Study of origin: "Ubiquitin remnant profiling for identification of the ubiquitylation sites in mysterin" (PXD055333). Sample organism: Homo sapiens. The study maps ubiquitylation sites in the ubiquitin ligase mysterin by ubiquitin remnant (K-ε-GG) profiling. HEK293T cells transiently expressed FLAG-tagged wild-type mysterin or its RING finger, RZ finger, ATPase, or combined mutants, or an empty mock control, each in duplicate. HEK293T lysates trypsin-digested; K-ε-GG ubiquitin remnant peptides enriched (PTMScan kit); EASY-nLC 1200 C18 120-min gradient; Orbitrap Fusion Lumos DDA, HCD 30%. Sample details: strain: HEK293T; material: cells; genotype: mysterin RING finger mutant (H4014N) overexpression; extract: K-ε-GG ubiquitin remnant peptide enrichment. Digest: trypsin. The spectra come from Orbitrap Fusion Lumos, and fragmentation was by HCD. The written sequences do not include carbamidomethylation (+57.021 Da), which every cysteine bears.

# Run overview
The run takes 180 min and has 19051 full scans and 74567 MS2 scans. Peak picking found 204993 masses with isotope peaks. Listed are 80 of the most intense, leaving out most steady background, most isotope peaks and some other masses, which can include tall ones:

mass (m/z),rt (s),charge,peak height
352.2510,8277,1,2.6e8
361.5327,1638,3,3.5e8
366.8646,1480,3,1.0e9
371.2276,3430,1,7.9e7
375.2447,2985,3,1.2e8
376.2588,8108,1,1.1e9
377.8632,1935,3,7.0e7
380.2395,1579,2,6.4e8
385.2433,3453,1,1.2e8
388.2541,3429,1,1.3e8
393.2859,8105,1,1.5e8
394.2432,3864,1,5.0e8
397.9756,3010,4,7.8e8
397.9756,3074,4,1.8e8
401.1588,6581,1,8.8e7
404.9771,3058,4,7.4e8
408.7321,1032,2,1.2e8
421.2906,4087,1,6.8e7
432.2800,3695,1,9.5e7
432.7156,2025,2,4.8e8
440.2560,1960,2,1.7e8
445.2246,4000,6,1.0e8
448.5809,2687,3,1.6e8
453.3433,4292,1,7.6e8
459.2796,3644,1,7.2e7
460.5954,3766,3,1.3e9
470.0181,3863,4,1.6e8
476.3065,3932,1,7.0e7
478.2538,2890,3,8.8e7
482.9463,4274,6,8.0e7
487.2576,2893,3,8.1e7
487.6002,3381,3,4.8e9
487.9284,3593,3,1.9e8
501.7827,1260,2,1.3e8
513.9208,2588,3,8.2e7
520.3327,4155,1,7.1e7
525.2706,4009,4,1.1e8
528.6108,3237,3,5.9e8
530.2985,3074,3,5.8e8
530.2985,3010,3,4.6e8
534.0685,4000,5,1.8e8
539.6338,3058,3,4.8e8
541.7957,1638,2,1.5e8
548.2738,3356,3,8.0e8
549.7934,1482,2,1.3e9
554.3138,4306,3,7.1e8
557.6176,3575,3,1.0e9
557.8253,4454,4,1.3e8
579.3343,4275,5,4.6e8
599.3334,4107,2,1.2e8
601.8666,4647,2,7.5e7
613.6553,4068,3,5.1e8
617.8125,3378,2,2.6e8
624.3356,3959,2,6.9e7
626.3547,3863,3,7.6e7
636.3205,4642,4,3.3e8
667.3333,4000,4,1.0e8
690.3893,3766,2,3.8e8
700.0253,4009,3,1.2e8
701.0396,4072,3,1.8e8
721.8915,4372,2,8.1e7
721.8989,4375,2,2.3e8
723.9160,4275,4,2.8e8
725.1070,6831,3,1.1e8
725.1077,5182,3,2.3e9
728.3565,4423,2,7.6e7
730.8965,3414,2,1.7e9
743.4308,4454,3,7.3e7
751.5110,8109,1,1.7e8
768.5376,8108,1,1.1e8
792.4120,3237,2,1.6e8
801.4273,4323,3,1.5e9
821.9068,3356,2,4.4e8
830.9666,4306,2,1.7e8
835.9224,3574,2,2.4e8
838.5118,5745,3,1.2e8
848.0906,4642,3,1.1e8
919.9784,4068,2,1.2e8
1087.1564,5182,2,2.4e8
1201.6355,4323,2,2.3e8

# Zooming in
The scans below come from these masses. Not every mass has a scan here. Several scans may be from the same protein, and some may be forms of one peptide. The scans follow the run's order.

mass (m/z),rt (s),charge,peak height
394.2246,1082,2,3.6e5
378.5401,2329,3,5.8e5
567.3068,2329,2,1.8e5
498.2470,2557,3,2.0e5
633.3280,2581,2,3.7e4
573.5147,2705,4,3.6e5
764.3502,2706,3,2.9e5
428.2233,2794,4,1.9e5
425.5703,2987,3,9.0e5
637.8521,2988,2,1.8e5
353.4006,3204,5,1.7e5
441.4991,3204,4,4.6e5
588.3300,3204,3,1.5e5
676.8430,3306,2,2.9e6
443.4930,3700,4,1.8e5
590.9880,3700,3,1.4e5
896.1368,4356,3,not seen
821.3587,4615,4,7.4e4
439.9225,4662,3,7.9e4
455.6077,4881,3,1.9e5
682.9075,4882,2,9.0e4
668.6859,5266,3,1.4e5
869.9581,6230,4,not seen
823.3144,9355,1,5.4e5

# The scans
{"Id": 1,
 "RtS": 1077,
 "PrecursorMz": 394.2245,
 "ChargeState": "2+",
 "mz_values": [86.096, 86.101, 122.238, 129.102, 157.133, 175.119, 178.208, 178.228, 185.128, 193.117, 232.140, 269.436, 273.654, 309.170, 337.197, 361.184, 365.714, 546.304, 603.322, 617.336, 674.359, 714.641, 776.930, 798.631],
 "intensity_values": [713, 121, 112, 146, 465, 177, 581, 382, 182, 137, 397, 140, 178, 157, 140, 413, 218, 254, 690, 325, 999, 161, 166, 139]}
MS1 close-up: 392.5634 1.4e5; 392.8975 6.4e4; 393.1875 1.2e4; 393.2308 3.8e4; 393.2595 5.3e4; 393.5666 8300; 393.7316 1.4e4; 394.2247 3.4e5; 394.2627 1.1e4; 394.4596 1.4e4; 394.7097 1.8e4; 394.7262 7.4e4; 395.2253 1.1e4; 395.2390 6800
What it could be:
#1 IAKGGADR	55%
#2 something unlisted	45%
Annotated peaks:
y1 +R: 175.119
y3 +AD: 361.184
y6 +KGG: 603.322
y7 +A: 674.359
b2 +IA: 185.128
a2: 157.133
immonium L/I: 86.096

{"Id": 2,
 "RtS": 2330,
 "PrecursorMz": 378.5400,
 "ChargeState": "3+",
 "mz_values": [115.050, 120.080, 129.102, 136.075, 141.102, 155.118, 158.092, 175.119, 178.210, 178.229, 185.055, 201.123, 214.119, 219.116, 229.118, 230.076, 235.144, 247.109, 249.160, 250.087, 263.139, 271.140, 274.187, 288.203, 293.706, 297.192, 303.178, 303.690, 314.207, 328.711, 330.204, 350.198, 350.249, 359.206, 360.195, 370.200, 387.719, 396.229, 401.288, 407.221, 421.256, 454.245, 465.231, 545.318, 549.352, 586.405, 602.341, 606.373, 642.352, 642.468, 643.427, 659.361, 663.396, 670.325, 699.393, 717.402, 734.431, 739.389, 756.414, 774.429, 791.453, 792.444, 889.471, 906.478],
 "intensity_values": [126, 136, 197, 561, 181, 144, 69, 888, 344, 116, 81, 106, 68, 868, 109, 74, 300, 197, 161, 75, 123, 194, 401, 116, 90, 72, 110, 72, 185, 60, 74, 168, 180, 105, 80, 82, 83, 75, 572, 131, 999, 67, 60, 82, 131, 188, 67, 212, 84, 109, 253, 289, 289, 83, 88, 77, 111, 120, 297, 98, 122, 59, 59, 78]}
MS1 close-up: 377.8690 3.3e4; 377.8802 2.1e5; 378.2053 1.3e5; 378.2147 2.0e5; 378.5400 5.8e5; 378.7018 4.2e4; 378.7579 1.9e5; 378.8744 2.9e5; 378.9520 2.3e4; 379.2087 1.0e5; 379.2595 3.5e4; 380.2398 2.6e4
What it could be:
#1 IDNQK[GG]FVR	99%
Annotated peaks:
y1 +R: 175.119
y2 +V: 274.187
y3 +F: 421.256
y4 +K[GG]: 663.396
y5 +Q: 791.453
y5 2+: 396.229
b2 +ID: 229.118
y1-NH3: 158.092
y5-NH3: 774.429
y5-NH3 2+: 387.719
a2: 201.123
immonium F: 120.080

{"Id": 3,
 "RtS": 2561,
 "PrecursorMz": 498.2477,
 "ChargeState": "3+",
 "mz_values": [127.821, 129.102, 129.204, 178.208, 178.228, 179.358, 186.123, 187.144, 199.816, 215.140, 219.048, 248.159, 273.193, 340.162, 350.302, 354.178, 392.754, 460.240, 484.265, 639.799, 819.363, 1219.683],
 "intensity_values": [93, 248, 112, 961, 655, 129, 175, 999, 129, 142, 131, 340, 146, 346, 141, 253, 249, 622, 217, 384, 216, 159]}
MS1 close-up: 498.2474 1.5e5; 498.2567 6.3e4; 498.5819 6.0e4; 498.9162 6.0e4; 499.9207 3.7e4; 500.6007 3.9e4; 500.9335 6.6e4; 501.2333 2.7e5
What it could be:
#1 TLPSK[GG]NYDPDTK	90%
Annotated peaks:
y2 +TK: 248.159
y4 +PD: 460.240
y10 2+: 639.799
b2 +TL: 215.140
y1-H2O: 129.102
a2: 187.144
internal PSK[GG]NYD: 819.363

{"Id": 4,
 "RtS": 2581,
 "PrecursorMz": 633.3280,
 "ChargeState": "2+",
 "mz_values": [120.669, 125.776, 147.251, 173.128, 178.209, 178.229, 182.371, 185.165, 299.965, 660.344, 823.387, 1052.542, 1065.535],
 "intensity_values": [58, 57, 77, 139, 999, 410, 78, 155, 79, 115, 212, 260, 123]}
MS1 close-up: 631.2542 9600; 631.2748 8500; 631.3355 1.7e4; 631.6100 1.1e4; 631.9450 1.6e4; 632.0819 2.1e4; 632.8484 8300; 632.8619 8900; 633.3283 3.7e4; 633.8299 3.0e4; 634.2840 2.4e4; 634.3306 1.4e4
What it could be:
#1 SIK[GG]YDEQIR	90%
Annotated peaks:
y5: 660.344
y6 +Y: 823.387
y7 +K[GG]: 1065.535
a2: 173.128

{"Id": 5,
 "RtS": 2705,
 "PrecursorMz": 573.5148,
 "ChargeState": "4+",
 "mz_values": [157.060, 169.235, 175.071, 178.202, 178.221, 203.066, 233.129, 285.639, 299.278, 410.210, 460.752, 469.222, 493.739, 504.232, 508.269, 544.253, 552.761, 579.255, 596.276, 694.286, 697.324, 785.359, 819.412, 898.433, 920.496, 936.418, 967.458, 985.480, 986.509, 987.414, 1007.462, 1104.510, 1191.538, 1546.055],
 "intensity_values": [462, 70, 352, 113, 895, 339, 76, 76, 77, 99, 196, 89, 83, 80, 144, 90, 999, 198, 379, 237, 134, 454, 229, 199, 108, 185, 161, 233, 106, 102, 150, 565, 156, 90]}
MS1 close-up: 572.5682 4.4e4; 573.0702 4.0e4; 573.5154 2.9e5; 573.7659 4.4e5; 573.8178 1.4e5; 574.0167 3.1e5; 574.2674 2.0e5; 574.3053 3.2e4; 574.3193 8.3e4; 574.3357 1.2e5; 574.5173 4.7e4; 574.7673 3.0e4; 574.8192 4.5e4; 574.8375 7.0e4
What it could be:
#1 SDPYHATSGALSPAK[GG]DCGSQK	90%
Annotated peaks:
y5: 579.255
y6 +D: 694.286
y7 +K[GG]: 936.418
y8 +A: 1007.462
y8 2+: 504.232
y9 +P: 1104.510
y9 2+: 552.761
y10 +S: 1191.538
y10 2+: 596.276
b2 +SD: 203.066
b10: 987.414
y9-NH3 2+: 544.253
a2: 175.071
internal PYHA: 469.222

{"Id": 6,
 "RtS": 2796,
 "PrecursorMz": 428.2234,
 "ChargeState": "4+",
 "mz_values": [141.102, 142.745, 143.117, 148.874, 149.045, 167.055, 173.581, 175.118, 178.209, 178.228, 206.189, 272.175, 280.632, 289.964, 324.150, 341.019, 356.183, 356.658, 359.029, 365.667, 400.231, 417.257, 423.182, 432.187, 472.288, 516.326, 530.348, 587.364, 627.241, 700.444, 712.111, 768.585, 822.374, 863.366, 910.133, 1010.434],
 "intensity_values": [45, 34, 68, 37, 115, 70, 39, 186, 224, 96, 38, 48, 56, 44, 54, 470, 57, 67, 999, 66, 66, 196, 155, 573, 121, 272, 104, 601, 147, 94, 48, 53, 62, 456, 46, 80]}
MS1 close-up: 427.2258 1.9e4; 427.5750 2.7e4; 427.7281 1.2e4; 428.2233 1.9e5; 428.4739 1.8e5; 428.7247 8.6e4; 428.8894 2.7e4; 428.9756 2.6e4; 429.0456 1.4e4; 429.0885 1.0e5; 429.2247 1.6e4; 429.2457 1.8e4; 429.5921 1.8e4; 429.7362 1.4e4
What it could be:
#1 HVHADSTDFLAVK[GG]R	99%
Annotated peaks:
y1 +R: 175.118
y2 +K[GG]: 417.257
y3 +V: 516.326
y4 +A: 587.364
y5 +L: 700.444
b5 2+: 280.632
b6 2+ +S: 324.150
b8 +TD: 863.366
b8 2+: 432.187
b9 +F: 1010.434
y2-NH3: 400.231
b3-H2O: 356.183
b7-H2O 2+: 365.667
b8-H2O 2+: 423.182

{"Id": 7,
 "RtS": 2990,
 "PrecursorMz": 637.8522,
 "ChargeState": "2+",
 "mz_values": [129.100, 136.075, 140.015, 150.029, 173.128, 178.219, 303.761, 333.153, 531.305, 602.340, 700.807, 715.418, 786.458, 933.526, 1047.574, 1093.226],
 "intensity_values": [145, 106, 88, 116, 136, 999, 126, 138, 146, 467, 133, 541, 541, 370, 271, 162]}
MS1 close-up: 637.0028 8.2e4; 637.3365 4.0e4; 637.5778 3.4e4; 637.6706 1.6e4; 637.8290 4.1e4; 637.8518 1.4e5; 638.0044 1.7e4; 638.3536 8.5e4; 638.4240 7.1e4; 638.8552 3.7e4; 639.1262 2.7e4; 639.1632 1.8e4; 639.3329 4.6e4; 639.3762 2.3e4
What it could be:
#1 AGVNFAIAK[GG]GGR	99%
Annotated peaks:
y4: 531.305
y5 +A: 602.340
y6 +I: 715.418
y7 +A: 786.458
y8 +F: 933.526
y9 +N: 1047.574

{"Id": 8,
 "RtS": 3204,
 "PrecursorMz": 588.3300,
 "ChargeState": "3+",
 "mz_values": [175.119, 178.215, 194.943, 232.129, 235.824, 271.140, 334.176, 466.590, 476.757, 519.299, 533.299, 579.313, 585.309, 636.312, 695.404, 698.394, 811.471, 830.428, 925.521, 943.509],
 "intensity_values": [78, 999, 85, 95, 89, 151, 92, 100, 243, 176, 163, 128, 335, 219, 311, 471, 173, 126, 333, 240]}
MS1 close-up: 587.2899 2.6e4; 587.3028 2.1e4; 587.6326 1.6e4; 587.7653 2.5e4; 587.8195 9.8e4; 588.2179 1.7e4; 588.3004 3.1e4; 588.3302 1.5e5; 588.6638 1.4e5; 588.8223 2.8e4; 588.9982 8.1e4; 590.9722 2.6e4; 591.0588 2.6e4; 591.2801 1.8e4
What it could be:
#1 MK[GG]LLTHNLLSSHVR	90%
Annotated peaks:
y1 +R: 175.119
y5: 585.309
y6 +L: 698.394
y7 +L: 811.471
y8 +N: 925.521
y12 2+: 695.404
b7 2+: 476.757
b8 2+ +L: 533.299

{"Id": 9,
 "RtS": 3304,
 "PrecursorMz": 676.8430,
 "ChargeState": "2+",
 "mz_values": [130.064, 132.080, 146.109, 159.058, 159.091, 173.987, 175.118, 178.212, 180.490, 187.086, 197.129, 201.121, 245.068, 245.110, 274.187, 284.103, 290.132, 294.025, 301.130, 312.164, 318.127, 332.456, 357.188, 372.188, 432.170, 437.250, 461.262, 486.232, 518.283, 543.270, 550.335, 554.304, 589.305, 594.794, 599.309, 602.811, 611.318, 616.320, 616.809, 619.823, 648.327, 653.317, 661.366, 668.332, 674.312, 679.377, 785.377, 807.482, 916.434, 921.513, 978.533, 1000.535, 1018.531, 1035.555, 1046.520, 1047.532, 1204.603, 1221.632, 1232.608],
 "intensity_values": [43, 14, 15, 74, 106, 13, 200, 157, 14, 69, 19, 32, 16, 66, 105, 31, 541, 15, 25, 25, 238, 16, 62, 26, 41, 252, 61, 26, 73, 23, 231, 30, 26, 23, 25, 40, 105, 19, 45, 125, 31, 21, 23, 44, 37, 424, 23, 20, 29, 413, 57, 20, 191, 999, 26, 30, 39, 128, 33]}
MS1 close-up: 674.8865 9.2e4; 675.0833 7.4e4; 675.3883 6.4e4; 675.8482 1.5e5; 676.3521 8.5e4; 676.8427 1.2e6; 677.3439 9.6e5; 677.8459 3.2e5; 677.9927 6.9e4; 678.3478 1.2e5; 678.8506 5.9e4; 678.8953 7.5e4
What it could be:
#1 MWNK[GG]ELYVR	99%
Annotated peaks:
y1 +R: 175.118
y2 +V: 274.187
y3 +Y: 437.250
y4 +L: 550.335
y5 +E: 679.377
y6 +K[GG]: 921.513
y6 2+: 461.262
y7 +N: 1035.555
y7 2+: 518.283
y8 +W: 1221.632
y8 2+: 611.318
b2 +MW: 318.127
b3 +N: 432.170
b4 +K[GG]: 674.312
b6 +EL: 916.434
y5-H2O: 661.366
y7-NH3: 1018.531
y8-NH3: 1204.603
y8-NH3 2+: 602.811
a2: 290.132
parent-NH3 2+: 668.332
internal WN: 301.130
internal NK[GG]: 357.188
internal K[GG]E: 372.188
internal NK[GG]E: 486.232
internal WNK[GG]: 543.270
immonium W: 159.091

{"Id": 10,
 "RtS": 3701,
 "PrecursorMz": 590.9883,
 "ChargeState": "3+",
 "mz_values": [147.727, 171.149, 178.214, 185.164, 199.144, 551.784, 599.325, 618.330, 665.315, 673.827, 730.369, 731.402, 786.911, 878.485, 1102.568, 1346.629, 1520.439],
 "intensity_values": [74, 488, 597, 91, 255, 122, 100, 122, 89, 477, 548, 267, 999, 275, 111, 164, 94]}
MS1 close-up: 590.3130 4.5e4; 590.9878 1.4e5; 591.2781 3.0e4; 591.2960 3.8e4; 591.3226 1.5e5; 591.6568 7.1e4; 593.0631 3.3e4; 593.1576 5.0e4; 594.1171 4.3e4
What it could be:
#1 VVIIDESHFLK[GG]NSR	99%
Annotated peaks:
y4: 618.330
y5 +L: 731.402
y6 +F: 878.485
y8 +SH: 1102.568
y8 2+: 551.784
y10 +DE: 1346.629
y10 2+: 673.827
y11 2+ +I: 730.369
y12 2+ +I: 786.911
b2 +VV: 199.144
y10-NH3 2+: 665.315
a2: 171.149

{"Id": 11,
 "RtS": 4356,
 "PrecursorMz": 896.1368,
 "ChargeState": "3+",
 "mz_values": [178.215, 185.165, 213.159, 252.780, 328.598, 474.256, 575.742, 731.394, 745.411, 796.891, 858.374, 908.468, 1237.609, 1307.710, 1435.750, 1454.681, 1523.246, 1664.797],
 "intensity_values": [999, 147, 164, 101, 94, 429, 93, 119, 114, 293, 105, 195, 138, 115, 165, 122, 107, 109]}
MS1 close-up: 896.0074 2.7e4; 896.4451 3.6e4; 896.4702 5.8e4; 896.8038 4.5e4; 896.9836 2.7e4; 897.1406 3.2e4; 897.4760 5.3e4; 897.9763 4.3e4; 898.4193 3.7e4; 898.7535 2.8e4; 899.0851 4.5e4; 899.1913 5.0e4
What it could be:
#1 VLATETVSHK[GG]ALDADIYSAIPTEK	60%
#2 something unlisted	40%
Annotated peaks:
y4: 474.256
y7 +SAI: 745.411
y8 +Y: 908.468
y13: 1435.750
y22 2+: 1237.609
b2 +VL: 213.159
b13-H2O 2+: 731.394
a2: 185.165

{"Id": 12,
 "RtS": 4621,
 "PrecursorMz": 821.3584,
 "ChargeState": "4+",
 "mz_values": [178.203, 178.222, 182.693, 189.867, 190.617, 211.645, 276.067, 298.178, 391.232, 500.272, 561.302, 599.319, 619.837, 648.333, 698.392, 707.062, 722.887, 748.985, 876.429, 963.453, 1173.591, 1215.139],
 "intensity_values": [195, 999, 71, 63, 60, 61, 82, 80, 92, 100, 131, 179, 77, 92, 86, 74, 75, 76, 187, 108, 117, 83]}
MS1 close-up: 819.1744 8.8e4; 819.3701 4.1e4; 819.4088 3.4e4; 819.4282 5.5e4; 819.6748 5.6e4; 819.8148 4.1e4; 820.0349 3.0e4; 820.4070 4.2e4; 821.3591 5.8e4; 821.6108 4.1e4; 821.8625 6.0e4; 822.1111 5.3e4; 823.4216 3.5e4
What it could be:
#1 DCGSQK[GG]YAYFN[Deamidated]GCSSPTAPLSPMSPPGYK	55%
#2 something unlisted	45%
Annotated peaks:
y5: 561.302
y6 +S: 648.333
y8 +PM: 876.429
y9 +S: 963.453
y11 +PL: 1173.591
b2 +DC: 276.067
internal PLS: 298.178

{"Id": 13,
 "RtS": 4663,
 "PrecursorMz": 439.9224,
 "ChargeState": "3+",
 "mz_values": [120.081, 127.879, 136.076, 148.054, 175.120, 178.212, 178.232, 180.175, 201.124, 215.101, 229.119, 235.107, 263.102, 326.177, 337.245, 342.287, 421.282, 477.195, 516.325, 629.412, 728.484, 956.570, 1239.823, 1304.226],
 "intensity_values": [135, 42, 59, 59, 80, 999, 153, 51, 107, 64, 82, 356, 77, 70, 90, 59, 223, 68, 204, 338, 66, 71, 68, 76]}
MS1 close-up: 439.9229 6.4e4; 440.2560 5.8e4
What it could be:
#1 DFVDLVLVK[GG]R	99%
Annotated peaks:
y1 +R: 175.120
y3 +VK[GG]: 516.325
y4 +L: 629.412
y5 +V: 728.484
y6 2+ +L: 421.282
y7 +D: 956.570
b2 +DF: 263.102
b4 +VD: 477.195
a2: 235.107
internal DL-CO: 201.124
internal VD: 215.101
internal DL: 229.119
immonium F: 120.081

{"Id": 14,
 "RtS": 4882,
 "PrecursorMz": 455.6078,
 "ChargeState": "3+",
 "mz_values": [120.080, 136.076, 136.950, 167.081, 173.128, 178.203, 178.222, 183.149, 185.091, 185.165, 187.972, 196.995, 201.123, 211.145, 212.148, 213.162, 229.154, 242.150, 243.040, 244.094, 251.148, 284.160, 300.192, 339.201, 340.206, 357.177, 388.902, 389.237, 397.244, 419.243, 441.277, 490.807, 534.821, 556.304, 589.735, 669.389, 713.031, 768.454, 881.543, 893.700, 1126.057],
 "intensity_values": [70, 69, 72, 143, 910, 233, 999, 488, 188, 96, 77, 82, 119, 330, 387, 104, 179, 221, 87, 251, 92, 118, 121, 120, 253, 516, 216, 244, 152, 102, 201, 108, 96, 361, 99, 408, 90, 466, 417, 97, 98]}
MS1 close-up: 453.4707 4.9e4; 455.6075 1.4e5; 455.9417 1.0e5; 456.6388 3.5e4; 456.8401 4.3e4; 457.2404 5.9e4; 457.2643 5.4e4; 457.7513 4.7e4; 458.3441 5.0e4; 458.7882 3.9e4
What it could be:
#1 SLPSVLVIHLMR	99%
Annotated peaks:
y3 +LMR: 419.243
y4 +H: 556.304
y5 +I: 669.389
y6 +V: 768.454
y7 +L: 881.543
y7 2+: 441.277
y8 2+ +V: 490.807
y10 3+ +PS: 388.902
b2 +SL: 201.123
a2: 173.128
internal PSV: 284.160
internal SVL: 300.192
internal LPSV: 397.244
y10 3+ isotope: 389.237

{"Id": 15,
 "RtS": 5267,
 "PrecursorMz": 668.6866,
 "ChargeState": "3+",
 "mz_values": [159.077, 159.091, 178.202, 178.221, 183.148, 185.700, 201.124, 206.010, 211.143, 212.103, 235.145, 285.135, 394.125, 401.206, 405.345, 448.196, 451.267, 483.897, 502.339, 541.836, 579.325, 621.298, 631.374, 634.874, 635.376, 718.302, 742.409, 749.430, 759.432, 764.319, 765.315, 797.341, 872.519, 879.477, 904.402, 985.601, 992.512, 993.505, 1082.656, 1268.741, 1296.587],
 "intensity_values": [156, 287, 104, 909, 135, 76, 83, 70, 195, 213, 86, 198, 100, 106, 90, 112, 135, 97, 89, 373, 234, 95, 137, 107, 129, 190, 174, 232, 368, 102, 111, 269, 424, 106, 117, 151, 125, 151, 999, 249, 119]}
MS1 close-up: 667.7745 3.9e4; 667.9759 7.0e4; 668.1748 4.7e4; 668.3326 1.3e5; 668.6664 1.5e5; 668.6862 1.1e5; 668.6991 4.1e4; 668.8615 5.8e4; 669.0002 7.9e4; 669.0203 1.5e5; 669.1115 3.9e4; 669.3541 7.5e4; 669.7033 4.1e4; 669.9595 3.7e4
What it could be:
#1 GTADDYLWPLIQEK[GG]IK	90%
#2 GTADDYLWPLIQEKIK[GG]	5%
These differ only in where the modification sits.
Annotated peaks (best match):
y3 +K[GG]IK: 502.339
y4 +E: 631.374
y5 +Q: 759.432
y6 +I: 872.519
y7 +L: 985.601
y8 +P: 1082.656
y8 2+: 541.836
y9 +W: 1268.741
y9 2+: 634.874
b2 +GT: 159.077
y5-NH3: 742.409
y13-NH3 2+: 879.477
b3-H2O: 212.103
b7-H2O: 718.302
internal PL-CO: 183.148
internal PL: 211.143
internal DDY: 394.125
immonium W: 159.091
y9 2+ isotope: 635.376
Probable second peptide in the scan: HFYWYLTNEGIQYLR, 3+, precursor 668.33. Ions: b2 285.135, b3 448.196, y3 451.267, y4 579.325, y6 749.430, b5 797.341, y8 992.512

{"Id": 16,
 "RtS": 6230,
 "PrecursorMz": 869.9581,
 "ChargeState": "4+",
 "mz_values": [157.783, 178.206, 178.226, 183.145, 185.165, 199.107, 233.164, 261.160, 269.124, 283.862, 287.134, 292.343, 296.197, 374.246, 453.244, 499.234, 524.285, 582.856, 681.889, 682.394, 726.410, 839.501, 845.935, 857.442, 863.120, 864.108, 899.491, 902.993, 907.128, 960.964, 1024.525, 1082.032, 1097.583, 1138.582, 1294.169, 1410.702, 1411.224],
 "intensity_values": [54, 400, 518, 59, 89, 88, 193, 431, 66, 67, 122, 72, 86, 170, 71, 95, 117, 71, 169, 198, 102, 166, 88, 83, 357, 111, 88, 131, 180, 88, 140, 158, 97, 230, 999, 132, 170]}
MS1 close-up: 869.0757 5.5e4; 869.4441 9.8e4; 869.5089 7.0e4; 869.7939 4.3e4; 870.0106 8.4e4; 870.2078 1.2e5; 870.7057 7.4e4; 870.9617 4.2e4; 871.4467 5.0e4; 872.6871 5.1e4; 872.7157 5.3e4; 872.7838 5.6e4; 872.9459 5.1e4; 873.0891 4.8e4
What it could be:
#1 FLLVGQTMPTLLDEDLTK[GG]DGIEALSSRPFR	60%
#2 something unlisted	40%
Annotated peaks:
y14 2+: 845.935
y17 2+ +EDL: 1024.525
y18 2+ +D: 1082.032
y19 2+ +L: 1138.582
y22 2+ +PTL: 1294.169
y22 3+: 863.120
b2 +FL: 261.160
b3 +L: 374.246
a2: 233.164
internal PT: 199.107
internal GQT-H2O: 269.124
internal GQT: 287.134

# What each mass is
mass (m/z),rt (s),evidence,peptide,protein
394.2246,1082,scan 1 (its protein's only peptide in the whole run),IAKGGADR (uncertain),"CACNA1E, if the peptide is right (rests on one peptide)"
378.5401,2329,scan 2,IDNQK[GG]FVR,RLIG1
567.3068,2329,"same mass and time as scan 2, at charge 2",IDNQK[GG]FVR,RLIG1
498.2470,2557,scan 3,TLPSK[GG]NYDPDTK,SMARCAL1
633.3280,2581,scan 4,SIK[GG]YDEQIR,USP24
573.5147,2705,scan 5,SDPYHATSGALSPAK[GG]DCGSQK,GJA1
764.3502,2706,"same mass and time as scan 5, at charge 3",SDPYHATSGALSPAK[GG]DCGSQK,GJA1
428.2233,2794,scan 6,HVHADSTDFLAVK[GG]R,RECQL4
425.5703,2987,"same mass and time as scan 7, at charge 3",AGVNFAIAK[GG]GGR,SMARCAL1
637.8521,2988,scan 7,AGVNFAIAK[GG]GGR,SMARCAL1
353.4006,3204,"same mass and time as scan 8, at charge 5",MK[GG]LLTHNLLSSHVR,TRMT112
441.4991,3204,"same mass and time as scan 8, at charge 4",MK[GG]LLTHNLLSSHVR,TRMT112
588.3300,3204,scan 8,MK[GG]LLTHNLLSSHVR,TRMT112
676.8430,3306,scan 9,MWNK[GG]ELYVR,USP24
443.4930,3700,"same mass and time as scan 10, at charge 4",VVIIDESHFLK[GG]NSR,SMARCAL1
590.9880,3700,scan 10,VVIIDESHFLK[GG]NSR,SMARCAL1
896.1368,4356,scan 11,VLATETVSHK[GG]ALDADIYSAIPTEK (uncertain),"RLIG1, if the peptide is right"
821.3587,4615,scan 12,DCGSQK[GG]YAYFN[Deamidated]GCSSPTAPLSPMSPPGYK (uncertain),"GJA1, if the peptide is right"
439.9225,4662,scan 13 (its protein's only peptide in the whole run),DFVDLVLVK[GG]R,STARD5 (rests on one peptide)
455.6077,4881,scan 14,SLPSVLVIHLMR,USP24
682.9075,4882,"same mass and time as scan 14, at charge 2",SLPSVLVIHLMR,USP24
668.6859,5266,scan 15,GTADDYLWPLIQEK[GG]IK (site uncertain),SMARCAL1
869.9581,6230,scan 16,FLLVGQTMPTLLDEDLTK[GG]DGIEALSSRPFR (uncertain),"USP24, if the peptide is right"
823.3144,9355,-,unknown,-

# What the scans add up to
- Scans 3, 7, 10 and 15: 4 peptides of SWI/SNF-related matrix-associated actin-dependent regulator of chromatin subfamily A-like protein 1 (SMARCAL1, Q9NZC9). These scans cover residues 264-275, 442-453, 545-558 and 836-851 of its 954 residues.
- Scans 4, 9 and 14: 3 peptides of Ubiquitin carboxyl-terminal hydrolase 24 (USP24, Q9UPU5). These scans cover residues 1761-1769, 1876-1887 and 1897-1905 of its 2620 residues. Scan 16 may belong here too.